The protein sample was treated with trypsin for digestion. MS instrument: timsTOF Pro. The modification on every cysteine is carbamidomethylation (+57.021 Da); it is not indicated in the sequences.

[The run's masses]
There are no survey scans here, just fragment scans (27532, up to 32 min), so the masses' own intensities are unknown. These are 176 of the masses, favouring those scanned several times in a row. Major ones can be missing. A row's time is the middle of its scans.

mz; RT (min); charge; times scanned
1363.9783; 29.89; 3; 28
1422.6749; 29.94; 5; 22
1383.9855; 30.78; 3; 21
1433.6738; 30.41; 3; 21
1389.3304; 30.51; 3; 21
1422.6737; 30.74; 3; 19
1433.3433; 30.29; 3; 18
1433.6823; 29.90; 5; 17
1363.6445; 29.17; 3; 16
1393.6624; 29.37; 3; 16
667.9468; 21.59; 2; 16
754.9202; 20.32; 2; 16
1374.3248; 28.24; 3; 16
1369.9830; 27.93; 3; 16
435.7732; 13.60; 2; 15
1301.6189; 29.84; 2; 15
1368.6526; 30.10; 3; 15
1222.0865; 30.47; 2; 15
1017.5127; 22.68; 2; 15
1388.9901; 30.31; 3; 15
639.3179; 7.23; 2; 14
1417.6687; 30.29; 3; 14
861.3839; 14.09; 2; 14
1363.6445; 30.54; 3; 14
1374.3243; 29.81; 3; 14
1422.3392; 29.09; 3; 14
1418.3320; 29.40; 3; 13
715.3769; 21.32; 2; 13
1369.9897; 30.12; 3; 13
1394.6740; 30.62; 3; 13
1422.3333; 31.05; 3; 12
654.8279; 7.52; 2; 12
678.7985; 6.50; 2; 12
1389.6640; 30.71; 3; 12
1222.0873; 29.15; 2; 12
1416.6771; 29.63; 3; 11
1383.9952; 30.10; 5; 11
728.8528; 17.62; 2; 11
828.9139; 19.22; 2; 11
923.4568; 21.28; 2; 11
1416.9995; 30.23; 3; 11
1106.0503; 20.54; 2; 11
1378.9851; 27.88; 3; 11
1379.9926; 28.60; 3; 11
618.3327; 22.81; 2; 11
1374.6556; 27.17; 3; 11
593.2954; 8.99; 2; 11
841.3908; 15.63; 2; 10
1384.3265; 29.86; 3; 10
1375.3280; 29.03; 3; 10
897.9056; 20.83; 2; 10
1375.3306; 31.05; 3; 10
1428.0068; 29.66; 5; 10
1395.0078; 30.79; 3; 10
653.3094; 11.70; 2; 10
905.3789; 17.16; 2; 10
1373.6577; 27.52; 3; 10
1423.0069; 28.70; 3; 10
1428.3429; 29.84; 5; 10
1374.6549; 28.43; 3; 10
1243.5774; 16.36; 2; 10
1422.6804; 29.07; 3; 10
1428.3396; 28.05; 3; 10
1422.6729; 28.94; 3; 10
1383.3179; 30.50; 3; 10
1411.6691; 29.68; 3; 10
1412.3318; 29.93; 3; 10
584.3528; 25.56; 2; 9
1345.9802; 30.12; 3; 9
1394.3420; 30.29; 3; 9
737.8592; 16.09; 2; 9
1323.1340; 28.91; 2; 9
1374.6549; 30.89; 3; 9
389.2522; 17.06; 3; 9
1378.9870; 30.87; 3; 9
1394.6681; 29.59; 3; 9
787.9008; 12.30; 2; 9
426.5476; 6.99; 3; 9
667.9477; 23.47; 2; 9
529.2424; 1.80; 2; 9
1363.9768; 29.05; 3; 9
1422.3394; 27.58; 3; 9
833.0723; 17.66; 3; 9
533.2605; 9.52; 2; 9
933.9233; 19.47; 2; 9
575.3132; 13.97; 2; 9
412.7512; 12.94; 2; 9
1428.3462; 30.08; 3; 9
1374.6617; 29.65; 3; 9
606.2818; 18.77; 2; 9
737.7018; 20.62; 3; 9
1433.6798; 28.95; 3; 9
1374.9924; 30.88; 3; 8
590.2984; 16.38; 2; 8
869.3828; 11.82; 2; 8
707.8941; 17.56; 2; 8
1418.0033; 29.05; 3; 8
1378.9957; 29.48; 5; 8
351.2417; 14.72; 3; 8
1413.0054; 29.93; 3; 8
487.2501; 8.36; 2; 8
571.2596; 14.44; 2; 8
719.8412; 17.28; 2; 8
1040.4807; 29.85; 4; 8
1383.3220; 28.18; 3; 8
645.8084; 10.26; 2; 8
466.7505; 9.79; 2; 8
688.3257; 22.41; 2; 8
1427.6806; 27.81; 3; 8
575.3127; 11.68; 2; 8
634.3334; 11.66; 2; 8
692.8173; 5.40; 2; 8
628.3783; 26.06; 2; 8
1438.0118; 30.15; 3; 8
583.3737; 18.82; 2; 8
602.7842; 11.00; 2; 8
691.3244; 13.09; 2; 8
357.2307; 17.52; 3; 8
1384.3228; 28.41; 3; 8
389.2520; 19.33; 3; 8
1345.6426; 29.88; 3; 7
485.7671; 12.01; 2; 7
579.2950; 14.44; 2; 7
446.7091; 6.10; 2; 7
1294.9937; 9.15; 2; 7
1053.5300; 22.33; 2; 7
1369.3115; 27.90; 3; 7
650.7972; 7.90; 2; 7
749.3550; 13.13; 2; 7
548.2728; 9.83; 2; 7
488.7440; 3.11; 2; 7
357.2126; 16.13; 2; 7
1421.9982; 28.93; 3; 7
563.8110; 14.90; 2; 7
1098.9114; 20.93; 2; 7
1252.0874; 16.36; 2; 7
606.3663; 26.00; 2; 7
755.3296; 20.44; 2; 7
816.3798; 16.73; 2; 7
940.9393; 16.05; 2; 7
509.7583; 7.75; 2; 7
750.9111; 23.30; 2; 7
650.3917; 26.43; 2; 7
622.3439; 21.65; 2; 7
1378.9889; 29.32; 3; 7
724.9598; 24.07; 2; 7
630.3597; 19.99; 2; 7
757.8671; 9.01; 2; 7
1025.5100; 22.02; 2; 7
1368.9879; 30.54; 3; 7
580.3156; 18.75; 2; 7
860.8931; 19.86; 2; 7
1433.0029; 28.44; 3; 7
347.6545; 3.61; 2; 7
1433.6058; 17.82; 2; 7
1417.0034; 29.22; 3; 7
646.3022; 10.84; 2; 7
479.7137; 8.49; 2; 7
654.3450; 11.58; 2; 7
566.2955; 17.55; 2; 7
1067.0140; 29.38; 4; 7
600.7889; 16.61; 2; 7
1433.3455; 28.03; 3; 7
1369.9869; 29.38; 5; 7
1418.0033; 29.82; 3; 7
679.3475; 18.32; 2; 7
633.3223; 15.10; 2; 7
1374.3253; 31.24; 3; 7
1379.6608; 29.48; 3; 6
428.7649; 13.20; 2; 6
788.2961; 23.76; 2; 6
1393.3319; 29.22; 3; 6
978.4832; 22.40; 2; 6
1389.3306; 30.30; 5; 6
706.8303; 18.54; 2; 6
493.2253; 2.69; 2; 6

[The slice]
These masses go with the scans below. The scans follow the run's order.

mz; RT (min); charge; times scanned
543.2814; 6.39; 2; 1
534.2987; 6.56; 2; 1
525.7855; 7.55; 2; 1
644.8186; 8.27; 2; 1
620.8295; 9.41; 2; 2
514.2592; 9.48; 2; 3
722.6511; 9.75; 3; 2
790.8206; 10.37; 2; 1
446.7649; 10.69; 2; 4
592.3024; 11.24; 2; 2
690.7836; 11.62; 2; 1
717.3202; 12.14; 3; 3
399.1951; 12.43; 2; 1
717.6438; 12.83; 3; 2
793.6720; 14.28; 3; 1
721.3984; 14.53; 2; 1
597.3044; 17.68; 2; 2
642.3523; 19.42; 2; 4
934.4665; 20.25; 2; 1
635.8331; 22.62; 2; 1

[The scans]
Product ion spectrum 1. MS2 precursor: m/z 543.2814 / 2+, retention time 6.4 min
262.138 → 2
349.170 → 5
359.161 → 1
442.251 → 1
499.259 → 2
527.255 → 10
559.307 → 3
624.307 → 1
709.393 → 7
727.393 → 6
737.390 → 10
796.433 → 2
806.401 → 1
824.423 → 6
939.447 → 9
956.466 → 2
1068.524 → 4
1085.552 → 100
Top hit: SDRPAPISDK, confident
Interpreted peaks:
parent: 1085.552
b7: 737.390
b5: 527.255
b9: 939.447
a7: 709.393
y7: 727.393
b8: 824.423
y3: 349.170
y5: 559.307
a5: 499.259
y2: 262.138
b6: 624.307
y8²⁺: 442.251

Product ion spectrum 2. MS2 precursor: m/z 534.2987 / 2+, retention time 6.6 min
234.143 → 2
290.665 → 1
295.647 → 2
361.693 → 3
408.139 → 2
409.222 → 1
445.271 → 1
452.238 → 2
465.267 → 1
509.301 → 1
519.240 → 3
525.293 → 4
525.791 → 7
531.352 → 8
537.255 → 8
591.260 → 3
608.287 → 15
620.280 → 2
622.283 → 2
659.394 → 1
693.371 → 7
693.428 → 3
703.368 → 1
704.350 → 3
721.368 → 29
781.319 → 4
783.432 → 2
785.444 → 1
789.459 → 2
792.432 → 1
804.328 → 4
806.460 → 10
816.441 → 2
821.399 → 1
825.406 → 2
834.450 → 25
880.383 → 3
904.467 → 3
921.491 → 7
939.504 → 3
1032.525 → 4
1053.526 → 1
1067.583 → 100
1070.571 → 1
Top hit: QRHDALISK, confident
Interpreted peaks:
parent: 1067.583
b6: 721.368
b7: 834.450
b5: 608.287
a7: 806.460
b4: 537.255
y5: 531.352
b8: 921.491
a6: 693.371
parent-NH3²⁺: 525.791
parent-H2O²⁺: 525.293
b5-NH3: 591.260
b4-H2O: 519.240
b6-NH3: 704.350
b8-NH3: 904.467
y7: 783.432
y2: 234.143
b7-H2O: 816.441
b8-H2O²⁺: 452.238
b5-H2O²⁺: 295.647
b6-H2O: 703.368
b7-NH3²⁺: 409.222

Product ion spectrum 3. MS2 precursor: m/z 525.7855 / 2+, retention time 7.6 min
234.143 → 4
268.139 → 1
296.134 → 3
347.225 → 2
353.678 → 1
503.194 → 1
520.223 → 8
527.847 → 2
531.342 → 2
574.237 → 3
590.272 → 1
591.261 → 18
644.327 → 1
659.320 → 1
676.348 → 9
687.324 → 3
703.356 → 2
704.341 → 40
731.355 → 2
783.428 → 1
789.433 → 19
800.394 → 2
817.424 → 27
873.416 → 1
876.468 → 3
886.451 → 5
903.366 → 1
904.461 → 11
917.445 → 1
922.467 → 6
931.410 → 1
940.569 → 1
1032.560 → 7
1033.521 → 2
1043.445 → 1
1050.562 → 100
Compared with scan 2, the neutral mass is about 17.03 Da lighter. Shared peaks include scan 2's y2, y5 and y7. Shifted by that mass: scan 2's b4 to 520.223, b5 to 591.261, b6 to 704.341, b7 to 817.424, b8 to 904.461.
Top hit: [Gln->pyro-Glu]-QRHDALISK, confident
Interpreted peaks:
parent: 1050.562
b6: 704.341
b7: 817.424
a7: 789.433
b5: 591.261
b8: 904.461
a6: 676.348
b4: 520.223
b8-H2O: 886.451
y2: 234.143
b5-NH3: 574.237
b5²⁺: 296.134
b6-NH3: 687.324
a8: 876.468
y5: 531.342
y3: 347.225
b7-NH3: 800.394
y7: 783.428
b4-NH3: 503.194
b2: 268.139

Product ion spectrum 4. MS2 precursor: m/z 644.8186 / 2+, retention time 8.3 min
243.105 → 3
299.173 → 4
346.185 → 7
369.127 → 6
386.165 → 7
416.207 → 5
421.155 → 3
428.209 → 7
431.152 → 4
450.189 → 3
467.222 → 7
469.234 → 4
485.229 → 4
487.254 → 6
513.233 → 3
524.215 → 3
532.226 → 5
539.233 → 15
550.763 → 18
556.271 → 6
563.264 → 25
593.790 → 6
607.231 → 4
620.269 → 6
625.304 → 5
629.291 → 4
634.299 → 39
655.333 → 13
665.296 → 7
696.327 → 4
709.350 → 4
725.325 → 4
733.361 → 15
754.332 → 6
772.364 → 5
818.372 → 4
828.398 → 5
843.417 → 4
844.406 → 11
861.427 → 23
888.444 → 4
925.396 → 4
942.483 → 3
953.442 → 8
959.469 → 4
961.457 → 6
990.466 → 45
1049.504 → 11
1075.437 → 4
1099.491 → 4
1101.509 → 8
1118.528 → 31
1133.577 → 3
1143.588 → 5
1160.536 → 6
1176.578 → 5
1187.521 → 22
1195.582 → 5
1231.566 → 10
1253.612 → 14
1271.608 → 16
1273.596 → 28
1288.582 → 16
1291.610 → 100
Top hit: AVQEQVASEKAE, confident
Interpreted peaks:
y9: 990.466
y6: 634.299
y10: 1118.528
y5: 563.264
y8: 861.427
y10-H2O²⁺: 550.763
y7: 733.361
b5-NH3: 539.233
b6: 655.333
y8-NH3: 844.406
y10-NH3: 1101.509
b4: 428.209
internal-QEQ: 386.165
b5: 556.271
internal-VQEQ: 485.229
y8-H2O: 843.417
b7-NH3: 709.350
b3: 299.173

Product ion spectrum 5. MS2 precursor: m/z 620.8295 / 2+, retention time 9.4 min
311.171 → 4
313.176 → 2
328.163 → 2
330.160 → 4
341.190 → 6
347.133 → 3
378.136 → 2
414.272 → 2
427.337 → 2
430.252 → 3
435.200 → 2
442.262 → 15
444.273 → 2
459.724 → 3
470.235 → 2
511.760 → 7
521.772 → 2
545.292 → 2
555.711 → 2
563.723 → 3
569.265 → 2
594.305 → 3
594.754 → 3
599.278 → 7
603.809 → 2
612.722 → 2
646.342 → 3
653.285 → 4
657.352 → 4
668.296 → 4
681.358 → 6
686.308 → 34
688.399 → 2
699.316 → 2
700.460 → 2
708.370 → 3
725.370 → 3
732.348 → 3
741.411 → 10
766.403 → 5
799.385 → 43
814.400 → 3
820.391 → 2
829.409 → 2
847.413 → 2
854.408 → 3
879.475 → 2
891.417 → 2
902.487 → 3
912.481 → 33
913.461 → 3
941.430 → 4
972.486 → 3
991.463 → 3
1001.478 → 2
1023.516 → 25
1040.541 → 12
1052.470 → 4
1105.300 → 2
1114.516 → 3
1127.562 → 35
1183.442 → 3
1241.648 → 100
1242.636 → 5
Top hit: ISQLISEEHGK, confident
Interpreted peaks:
y7: 799.385
y10: 1127.562
y6: 686.308
y8: 912.481
y9-NH3: 1023.516
b4: 442.262
y9: 1040.541
y5: 599.278
y9-H2O²⁺: 511.760
y3: 341.190
b3-H2O: 311.171
y6-H2O: 668.296
y4: 470.235
a4: 414.272

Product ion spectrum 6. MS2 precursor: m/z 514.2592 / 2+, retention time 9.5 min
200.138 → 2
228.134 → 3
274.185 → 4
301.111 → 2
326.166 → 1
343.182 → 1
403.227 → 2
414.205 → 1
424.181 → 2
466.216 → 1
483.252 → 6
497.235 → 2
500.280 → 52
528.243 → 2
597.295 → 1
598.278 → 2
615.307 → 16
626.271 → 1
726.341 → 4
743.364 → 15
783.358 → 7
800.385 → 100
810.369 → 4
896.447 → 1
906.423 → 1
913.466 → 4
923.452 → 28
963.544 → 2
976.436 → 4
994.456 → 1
Top hit: NLGQDPEVR, confident
Interpreted peaks:
y7: 800.385
y4: 500.280
y5: 615.307
y6: 743.364
y7-NH3: 783.358
y4-NH3: 483.252
y6-NH3: 726.341
y8: 913.466
y2: 274.185
b2: 228.134
y5-NH3: 598.278
a2: 200.138
y3: 403.227
b5: 528.243
internal-GQD: 301.111
y5-H2O: 597.295
y8-NH3: 896.447

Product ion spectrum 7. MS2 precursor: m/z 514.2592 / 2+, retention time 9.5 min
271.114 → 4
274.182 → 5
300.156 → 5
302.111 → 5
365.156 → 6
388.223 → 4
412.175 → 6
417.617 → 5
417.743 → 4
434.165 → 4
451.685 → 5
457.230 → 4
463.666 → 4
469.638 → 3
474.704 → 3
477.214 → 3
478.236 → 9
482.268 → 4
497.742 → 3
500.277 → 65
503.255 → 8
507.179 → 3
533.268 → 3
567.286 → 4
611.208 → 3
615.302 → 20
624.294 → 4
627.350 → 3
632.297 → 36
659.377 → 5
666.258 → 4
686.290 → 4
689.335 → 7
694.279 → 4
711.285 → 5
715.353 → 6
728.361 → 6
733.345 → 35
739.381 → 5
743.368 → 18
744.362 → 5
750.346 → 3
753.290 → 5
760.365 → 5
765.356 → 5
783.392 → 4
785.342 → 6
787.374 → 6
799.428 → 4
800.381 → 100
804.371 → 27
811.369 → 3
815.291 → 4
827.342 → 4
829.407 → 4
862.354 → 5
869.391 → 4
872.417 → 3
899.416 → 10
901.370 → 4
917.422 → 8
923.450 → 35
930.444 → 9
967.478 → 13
Same precursor as scan 6 and at about the same time. Recurring here: scan 6's y2, y4, y5 and y7.
Top hit: NLGQDPEVR, confident
Interpreted peaks:
y7: 800.381
y4: 500.277
y5: 615.302
y2: 274.182
y4-H2O: 482.268

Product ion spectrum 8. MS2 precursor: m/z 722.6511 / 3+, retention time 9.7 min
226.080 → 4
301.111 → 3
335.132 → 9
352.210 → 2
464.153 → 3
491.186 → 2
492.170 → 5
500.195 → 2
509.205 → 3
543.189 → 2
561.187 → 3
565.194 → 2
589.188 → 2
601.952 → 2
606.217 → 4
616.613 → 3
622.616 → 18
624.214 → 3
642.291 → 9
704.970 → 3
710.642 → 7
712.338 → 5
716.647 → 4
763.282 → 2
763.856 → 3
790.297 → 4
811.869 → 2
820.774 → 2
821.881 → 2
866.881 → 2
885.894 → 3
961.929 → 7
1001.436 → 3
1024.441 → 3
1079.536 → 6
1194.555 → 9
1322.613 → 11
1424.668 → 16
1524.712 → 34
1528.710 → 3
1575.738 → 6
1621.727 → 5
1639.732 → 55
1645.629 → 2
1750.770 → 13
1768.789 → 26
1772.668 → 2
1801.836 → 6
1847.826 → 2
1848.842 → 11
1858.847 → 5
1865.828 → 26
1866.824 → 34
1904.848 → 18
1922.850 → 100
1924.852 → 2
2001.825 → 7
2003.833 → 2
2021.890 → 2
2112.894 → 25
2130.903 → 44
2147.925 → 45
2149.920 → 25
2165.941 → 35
Top hit: ENGPEDTTQDDDM[Oxidation]KQSIVK, confident
Interpreted peaks:
y17: 1922.850
y14: 1639.732
parent: 2165.941
y13: 1524.712
y16 M+1: 1866.824
y15: 1768.789
y16: 1865.828
y16³⁺: 622.616
y17-H2O: 1904.848
y15-H2O: 1750.770
y11: 1322.613
y10: 1194.555
b18-H2O: 2001.825
y17²⁺: 961.929
y9: 1079.536
y14-CH4SO: 1575.738
y16-CH4SO: 1801.836
y17-CH4SO: 1858.847
y12²⁺: 712.338
y14-H2O: 1621.727
parent-H2O³⁺: 716.647
b2-H2O: 226.080
b6-H2O: 624.214
b3: 301.111
y14-NH3²⁺: 811.869
y16-H2O: 1847.826

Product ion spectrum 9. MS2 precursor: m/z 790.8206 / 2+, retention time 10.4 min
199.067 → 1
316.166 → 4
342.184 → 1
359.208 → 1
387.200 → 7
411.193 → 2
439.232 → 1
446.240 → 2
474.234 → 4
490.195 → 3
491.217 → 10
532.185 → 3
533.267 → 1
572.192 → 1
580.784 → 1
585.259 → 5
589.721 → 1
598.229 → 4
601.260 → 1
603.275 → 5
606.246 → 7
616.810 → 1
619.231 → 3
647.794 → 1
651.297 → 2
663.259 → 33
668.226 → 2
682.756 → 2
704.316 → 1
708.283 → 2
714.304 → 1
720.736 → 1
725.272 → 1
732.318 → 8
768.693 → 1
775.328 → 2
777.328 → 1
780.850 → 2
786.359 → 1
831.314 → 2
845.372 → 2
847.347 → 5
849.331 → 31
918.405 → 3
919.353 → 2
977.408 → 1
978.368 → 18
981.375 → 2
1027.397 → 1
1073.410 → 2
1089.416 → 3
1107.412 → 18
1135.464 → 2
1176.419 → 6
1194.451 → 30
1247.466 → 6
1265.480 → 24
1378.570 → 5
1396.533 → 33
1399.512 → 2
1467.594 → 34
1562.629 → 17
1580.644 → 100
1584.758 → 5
Top hit: IAMASEEDAGDSDNR, confident
Interpreted peaks:
parent: 1580.644
y13: 1396.533
y6: 663.259
y8: 849.331
y11: 1194.451
y12: 1265.480
y10: 1107.412
y9: 978.368
y4: 491.217
b7: 732.318
y5: 606.246
b4: 387.200
y12-H2O: 1247.466
y11-H2O: 1176.419
b6: 603.275
b8: 847.347
b6-H2O: 585.259
b3: 316.166
b5: 474.234
y10-H2O: 1089.416
a5: 446.240
y8-H2O: 831.314
b7-H2O: 714.304
a4: 359.208
y14-H2O²⁺: 725.272

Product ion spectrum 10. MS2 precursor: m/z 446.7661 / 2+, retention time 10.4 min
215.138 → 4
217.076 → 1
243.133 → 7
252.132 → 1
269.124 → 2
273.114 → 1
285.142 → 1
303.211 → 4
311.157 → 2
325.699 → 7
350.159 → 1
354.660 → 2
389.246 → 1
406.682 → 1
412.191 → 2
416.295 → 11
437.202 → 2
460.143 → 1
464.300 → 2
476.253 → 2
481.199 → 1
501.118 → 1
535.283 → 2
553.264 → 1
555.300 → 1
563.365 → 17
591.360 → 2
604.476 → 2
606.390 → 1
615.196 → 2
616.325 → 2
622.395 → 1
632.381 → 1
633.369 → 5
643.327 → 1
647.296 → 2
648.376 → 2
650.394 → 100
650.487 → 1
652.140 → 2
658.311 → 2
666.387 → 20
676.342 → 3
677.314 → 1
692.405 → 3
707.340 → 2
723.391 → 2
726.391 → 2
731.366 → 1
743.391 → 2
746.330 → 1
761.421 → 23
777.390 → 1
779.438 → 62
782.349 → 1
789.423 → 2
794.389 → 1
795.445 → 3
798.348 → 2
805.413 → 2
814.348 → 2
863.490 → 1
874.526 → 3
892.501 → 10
Top hit: LESFIKR, probable
Interpreted peaks:
y5: 650.394
y6: 779.438
y6-H2O: 761.421
y4: 563.365
y3: 416.295
y5²⁺: 325.699
b2: 243.133
y5-NH3: 633.369
a2: 215.138
y2: 303.211
y5-H2O: 632.381

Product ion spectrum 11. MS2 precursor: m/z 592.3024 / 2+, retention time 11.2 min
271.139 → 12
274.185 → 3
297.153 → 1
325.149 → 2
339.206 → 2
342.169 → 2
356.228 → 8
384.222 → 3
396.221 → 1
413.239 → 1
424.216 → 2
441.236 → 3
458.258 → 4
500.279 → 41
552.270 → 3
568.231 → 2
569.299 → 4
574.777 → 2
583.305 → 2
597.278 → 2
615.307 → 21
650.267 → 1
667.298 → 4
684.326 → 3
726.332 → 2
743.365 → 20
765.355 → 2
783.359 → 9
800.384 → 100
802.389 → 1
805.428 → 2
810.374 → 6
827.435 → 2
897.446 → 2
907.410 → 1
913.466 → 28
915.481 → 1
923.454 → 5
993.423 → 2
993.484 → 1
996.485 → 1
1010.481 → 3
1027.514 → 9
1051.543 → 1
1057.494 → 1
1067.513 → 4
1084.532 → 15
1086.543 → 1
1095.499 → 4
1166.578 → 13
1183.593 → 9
Against scan 6, the neutral mass is about 156.09 Da heavier. Recurring here: that scan's y2, y4, y5, y6, y7 and y8. Shifted by that mass: scan 6's b2 to 384.222 (b4 here), b5 to 684.326 (b7 here).
Top hit: VGNLGQDPEVR, confident
Interpreted peaks:
y7: 800.384
y4: 500.279
y8: 913.466
y5: 615.307
y6: 743.365
y10: 1084.532
b3: 271.139
parent: 1183.593
y7-NH3: 783.359
y9: 1027.514
a4: 356.228
b6: 569.299
y10-NH3: 1067.513
b7-NH3: 667.298
b6-NH3: 552.270
b7: 684.326
b5: 441.236
y2: 274.185
b4: 384.222
y9-NH3: 1010.481
y6-NH3: 726.332
parent-H2O²⁺: 583.305
b5-NH3: 424.216

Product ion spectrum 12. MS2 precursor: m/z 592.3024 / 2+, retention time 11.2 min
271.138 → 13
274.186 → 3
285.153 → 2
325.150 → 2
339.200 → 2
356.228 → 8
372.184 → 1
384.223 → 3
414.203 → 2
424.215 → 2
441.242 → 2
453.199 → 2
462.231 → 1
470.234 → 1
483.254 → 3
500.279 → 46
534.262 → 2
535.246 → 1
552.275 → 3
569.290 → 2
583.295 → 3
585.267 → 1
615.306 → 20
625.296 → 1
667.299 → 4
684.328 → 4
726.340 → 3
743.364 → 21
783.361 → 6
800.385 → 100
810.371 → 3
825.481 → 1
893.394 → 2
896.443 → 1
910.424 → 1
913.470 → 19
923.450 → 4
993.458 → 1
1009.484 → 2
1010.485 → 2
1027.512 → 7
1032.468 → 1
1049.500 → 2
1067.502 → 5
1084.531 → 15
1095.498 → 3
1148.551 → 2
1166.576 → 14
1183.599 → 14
Same precursor as scan 11 and at about the same time. Shared peaks include that scan's y2, y4, y5, y6, y7, y8, y9 and y10.
Top hit: VGNLGQDPEVR, confident
Interpreted peaks:
y7: 800.385
y4: 500.279
y6: 743.364
y5: 615.306
y8: 913.470
y10: 1084.531
parent: 1183.599
b3: 271.138
a4: 356.228
y9: 1027.512
y7-NH3: 783.361
y10-NH3: 1067.502
b7-NH3: 667.299
b7: 684.328
b4: 384.223
y6-NH3: 726.340
y2: 274.186
parent-H2O²⁺: 583.295
y4-NH3: 483.254
b6-NH3: 552.275
y9-NH3: 1010.485
b5: 441.242
b5-NH3: 424.215
internal-GNL: 285.153
y10-NH3²⁺: 534.262
b9-NH3: 893.394
b10: 1009.484
b9: 910.424
y8-NH3: 896.443
y6²⁺: 372.184

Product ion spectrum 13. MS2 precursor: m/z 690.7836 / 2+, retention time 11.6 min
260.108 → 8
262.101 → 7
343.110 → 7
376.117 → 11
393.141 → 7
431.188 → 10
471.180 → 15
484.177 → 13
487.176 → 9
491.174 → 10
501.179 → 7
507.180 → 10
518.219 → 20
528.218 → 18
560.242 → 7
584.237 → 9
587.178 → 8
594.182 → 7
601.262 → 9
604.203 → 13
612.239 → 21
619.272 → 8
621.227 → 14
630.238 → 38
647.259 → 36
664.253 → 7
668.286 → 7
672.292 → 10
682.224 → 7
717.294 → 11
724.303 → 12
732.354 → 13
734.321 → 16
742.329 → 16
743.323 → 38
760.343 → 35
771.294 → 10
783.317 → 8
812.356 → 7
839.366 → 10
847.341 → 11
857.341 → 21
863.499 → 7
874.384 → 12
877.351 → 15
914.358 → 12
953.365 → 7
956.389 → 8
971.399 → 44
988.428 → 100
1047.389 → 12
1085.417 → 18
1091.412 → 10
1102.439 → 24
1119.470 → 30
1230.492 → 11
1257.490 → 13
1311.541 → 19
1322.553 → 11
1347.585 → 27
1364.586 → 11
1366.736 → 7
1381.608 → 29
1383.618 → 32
Top hit: TSQNSELNNMQD, confident
Interpreted peaks:
b9: 988.428
b9-NH3: 971.399
b6-NH3: 630.238
b7-NH3: 743.323
b6: 647.259
b7: 760.343
b10: 1119.470
b10-NH3: 1102.439
b5: 518.219
b7-H2O: 742.329
y5: 621.227
y5-NH3: 604.203
y9-NH3: 1047.389
b8: 874.384
y3-NH3: 376.117
b11-NH3: 1230.492
y4: 507.180
b4: 431.188
y2: 262.101
y3: 393.141

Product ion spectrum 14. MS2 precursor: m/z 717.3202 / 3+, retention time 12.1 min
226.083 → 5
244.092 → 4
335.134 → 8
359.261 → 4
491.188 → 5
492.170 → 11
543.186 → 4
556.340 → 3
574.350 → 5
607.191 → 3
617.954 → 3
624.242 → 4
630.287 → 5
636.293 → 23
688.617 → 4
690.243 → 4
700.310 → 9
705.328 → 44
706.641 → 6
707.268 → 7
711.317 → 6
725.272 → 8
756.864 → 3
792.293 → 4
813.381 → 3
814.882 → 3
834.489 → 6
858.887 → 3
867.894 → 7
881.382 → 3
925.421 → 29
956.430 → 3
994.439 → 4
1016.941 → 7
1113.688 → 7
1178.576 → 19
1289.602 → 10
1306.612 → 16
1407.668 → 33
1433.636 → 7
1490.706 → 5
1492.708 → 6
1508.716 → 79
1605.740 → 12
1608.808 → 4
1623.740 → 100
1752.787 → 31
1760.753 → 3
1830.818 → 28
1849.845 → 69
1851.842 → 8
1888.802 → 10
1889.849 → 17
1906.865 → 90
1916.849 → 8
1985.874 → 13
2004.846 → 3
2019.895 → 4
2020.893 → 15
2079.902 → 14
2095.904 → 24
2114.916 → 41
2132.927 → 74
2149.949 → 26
Compared with scan 8, this peptide measures about 15.99 Da lighter. Moved by the same mass: that scan's y10 to 1178.576, y11 to 1306.612, y13 to 1508.716, y14 to 1623.740, y15 to 1752.787.
Top hit: ENGPEDTTQDDDMKQSIVK, confident
Interpreted peaks:
y14: 1623.740
y17: 1906.865
y13: 1508.716
y16: 1849.845
y12: 1407.668
y15: 1752.787
y16²⁺: 925.421
parent: 2149.949
y17³⁺: 636.293
y10: 1178.576
y17-NH3: 1889.849
y11: 1306.612
y18: 2020.893
y14-H2O: 1605.740
y11-NH3: 1289.602
b7-H2O: 725.272
y15-H2O²⁺: 867.894
parent-H2O³⁺: 711.317
b2-H2O: 226.083
y5: 574.350
y13-H2O: 1490.706
y3: 359.261
b2: 244.092
y5-H2O: 556.340

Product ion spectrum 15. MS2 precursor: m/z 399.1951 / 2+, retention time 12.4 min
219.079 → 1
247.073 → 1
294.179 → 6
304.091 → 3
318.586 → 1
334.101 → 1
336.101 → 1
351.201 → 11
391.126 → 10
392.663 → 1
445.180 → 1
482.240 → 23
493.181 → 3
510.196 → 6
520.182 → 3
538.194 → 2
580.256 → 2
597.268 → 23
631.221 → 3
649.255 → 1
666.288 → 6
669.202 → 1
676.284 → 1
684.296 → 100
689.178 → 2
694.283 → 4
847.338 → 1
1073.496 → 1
Top hit: LSDMGFK, confident
Interpreted peaks:
y6: 684.296
y4: 482.240
y5: 597.268
y3: 351.201
internal-SDMG: 391.126
y6-H2O: 666.288
y2: 294.179
internal-DM: 247.073
internal-DM-CO: 219.079

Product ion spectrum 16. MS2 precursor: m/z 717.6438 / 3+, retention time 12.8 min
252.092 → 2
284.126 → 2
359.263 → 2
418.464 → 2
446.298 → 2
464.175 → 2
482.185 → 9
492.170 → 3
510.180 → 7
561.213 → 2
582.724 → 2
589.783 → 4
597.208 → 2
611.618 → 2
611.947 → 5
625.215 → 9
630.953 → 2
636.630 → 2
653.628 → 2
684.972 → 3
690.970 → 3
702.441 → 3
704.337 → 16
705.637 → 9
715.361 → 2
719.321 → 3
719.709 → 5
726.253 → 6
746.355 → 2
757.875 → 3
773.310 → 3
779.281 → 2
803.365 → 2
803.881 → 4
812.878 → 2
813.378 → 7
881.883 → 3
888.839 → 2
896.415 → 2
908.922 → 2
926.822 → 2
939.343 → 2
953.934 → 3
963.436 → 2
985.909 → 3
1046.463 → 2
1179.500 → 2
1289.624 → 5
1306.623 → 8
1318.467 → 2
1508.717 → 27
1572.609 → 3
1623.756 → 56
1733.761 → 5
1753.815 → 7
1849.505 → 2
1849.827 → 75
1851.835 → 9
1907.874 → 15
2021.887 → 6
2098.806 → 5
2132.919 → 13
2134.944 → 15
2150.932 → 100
Relative to scan 14, the neutral mass is about 0.97 Da heavier. Recurring here: that scan's y3, y11, y13, y14 and y16. Moved by the same mass: scan 14's y18 to 2021.887.
Top hit: EN[Deamidated]GPEDTTQDDDMKQSIVK, confident
Interpreted peaks:
parent: 2150.932
y16: 1849.827
y14: 1623.756
y13: 1508.717
y12²⁺: 704.337
b6-H2O: 625.215
y11: 1306.623
b5-H2O: 510.180
y18: 2021.887
b7-H2O: 726.253
y11-NH3: 1289.624
y10²⁺: 589.783
y14-NH3²⁺: 803.881
y17²⁺: 953.934
y6: 702.441
y3: 359.263
b12: 1318.467
y4: 446.298
y13-NH3²⁺: 746.355
y14-H2O²⁺: 803.365

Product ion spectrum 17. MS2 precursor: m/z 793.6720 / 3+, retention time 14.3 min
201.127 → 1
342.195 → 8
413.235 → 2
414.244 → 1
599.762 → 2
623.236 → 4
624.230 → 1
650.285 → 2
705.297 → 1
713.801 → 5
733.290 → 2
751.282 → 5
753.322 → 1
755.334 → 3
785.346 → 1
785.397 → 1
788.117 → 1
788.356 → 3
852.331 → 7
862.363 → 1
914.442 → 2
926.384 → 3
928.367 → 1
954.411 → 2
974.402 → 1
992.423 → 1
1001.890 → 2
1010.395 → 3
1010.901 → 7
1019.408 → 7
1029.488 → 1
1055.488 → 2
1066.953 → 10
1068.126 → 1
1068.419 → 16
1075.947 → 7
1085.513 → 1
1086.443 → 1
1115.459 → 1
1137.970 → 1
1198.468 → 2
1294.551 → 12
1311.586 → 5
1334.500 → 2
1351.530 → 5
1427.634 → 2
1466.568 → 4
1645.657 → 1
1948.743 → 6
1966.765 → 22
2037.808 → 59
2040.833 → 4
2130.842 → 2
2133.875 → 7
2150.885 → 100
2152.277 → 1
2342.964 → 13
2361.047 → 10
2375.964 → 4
Top hit: DILADEKENGPEDTTQDDDMK, confident
Interpreted peaks:
y19: 2150.885
y18: 2037.808
y17: 1966.765
y9: 1068.419
b12-NH3: 1294.551
y19-H2O²⁺: 1066.953
b3: 342.195
y19²⁺: 1075.947
y18²⁺: 1019.408
y18-NH3²⁺: 1010.901
y19-NH3: 2133.875
y7: 852.331
y17-H2O: 1948.743
y6: 751.282
y12: 1351.530
b12: 1311.586
y5: 623.236
b14-H2O²⁺: 755.334
y16²⁺: 926.384
y18-H2O²⁺: 1010.395
y13²⁺: 733.290
b8: 914.442
y12-NH3: 1334.500
b4: 413.235
a2: 201.127
b13-NH3²⁺: 705.297
b10: 1085.513
b7: 785.397

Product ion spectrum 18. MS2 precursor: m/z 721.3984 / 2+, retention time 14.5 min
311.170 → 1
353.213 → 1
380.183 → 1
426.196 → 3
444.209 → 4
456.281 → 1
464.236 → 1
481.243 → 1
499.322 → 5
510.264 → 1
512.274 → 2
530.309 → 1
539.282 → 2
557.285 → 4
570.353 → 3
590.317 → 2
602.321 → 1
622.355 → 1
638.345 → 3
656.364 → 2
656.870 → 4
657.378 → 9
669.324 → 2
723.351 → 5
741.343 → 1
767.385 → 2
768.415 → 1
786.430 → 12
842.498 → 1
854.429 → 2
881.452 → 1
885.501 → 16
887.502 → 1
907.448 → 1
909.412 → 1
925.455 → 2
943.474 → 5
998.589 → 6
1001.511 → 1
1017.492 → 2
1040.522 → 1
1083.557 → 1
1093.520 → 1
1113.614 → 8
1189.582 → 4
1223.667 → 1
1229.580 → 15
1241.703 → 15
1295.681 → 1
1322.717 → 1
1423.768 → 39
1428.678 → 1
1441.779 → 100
Top hit: EAKDLVESAPAALK, confident
Interpreted peaks:
parent: 1441.779
y9: 885.501
y12: 1241.703
y8: 786.430
y11: 1113.614
y10: 998.589
y5: 499.322
b9: 943.474
b5: 557.285
y13²⁺: 656.870
b4: 444.209
y6: 570.353
b6-H2O: 638.345
b4-H2O: 426.196
b7-H2O: 767.385
b5-H2O: 539.282
b8-H2O: 854.429
b6: 656.364
b9-H2O: 925.455
b10: 1040.522
y8-H2O: 768.415
b3-H2O: 311.170
internal-KDLV: 456.281
b13: 1295.681

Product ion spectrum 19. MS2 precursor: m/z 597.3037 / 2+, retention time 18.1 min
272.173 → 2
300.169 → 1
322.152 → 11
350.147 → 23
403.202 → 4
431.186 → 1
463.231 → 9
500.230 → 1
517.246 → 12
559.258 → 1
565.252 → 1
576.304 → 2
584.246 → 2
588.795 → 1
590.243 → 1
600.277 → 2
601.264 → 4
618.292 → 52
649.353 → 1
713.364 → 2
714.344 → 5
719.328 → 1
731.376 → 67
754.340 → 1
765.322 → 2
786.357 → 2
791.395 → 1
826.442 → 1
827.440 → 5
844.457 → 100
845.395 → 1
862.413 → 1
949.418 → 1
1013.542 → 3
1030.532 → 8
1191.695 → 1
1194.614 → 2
Top hit: YWLITNGNGR, confident
Interpreted peaks:
y8: 844.457
y7: 731.376
y6: 618.292
b2: 350.147
y5: 517.246
a2: 322.152
b3: 463.231
y9: 1030.532
y7-NH3: 714.344
y4: 403.202
y6-NH3: 601.264
y7-H2O: 713.364
y6-H2O: 600.277
internal-WL-CO: 272.173
y8-H2O: 826.442
internal-WL: 300.169
b6: 791.395
parent-NH3²⁺: 588.795

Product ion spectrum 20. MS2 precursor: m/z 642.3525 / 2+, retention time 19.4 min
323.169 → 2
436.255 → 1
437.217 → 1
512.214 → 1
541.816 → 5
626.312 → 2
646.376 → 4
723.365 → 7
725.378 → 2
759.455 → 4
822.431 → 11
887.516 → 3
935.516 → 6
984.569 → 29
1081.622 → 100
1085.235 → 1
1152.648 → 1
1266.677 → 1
Top hit: MAPPQISAEVLK, confident
Interpreted peaks:
y10: 1081.622
y9: 984.569
y6: 646.376
y7: 759.455
y8: 887.516
internal-PQISAE: 626.312
internal-PPQ: 323.169
y11: 1152.648
internal-PPQI: 436.255

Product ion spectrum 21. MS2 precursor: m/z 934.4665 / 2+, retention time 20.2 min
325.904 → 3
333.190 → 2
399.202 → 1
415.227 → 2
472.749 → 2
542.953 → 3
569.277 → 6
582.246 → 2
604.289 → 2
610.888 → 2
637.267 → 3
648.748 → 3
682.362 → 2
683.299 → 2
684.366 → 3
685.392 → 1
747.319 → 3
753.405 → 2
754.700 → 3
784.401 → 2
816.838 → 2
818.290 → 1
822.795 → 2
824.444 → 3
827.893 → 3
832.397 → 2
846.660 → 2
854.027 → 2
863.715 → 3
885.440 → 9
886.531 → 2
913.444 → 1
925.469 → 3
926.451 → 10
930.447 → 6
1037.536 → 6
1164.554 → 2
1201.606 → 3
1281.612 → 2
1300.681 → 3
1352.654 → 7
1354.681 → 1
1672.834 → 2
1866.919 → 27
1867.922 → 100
Top hit: VPFATADEVNAAIDAAHR, confident
Interpreted peaks:
parent: 1867.922
y13: 1352.654
y10: 1037.536
y5: 569.277
b9: 930.447
y16-NH3²⁺: 827.893
parent-H2O²⁺: 925.469
y8: 824.444
y7: 753.405
y6: 682.362
y12: 1281.612
b4: 415.227

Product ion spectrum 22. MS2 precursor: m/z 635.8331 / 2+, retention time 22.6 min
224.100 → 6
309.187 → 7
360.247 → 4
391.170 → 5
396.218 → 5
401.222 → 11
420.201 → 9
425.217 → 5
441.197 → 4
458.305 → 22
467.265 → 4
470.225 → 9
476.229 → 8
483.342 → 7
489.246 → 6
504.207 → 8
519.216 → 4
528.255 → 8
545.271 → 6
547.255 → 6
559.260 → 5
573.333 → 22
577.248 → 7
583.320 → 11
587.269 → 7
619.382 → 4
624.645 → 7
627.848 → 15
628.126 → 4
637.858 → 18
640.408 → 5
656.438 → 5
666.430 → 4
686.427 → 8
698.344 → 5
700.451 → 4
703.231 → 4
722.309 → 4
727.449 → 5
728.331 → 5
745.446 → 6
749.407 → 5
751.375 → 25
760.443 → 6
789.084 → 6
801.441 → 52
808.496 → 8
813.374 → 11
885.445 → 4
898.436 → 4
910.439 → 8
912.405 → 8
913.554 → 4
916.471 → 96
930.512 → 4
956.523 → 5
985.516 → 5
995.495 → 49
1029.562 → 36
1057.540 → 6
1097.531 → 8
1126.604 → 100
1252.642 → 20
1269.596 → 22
Top hit: SGPLDDIDVALR, possible or SGPLDDIDVAIR, possible
Interpreted peaks (top candidate):
y10: 1126.604
y8: 916.471
y7: 801.441
y9: 1029.562
y4: 458.305
y5: 573.333
y7²⁺: 401.222
b8: 813.374
y11-H2O²⁺: 583.320
b5: 470.225
y6: 686.427
b3-H2O: 224.100
b7: 698.344
internal-PLDD: 441.197

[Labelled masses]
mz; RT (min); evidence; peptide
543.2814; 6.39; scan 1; SDRPAPISDK
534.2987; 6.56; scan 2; QRHDALISK
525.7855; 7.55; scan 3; [Gln->pyro-Glu]-QRHDALISK
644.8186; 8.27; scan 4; AVQEQVASEKAE
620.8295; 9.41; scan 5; ISQLISEEHGK
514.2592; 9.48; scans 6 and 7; NLGQDPEVR
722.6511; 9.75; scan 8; ENGPEDTTQDDDM[Oxidation]KQSIVK
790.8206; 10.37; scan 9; IAMASEEDAGDSDNR
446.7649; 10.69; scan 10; LESFIKR
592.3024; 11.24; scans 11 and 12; VGNLGQDPEVR
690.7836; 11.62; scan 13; TSQNSELNNMQD
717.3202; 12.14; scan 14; ENGPEDTTQDDDMKQSIVK
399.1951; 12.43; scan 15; LSDMGFK
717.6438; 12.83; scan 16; EN[Deamidated]GPEDTTQDDDMKQSIVK
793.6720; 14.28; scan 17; DILADEKENGPEDTTQDDDMK
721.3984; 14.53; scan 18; EAKDLVESAPAALK
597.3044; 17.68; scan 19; YWLITNGNGR
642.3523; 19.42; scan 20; MAPPQISAEVLK
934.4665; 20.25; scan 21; VPFATADEVNAAIDAAHR
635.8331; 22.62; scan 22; SGPLDDIDVALR (I or L uncertain)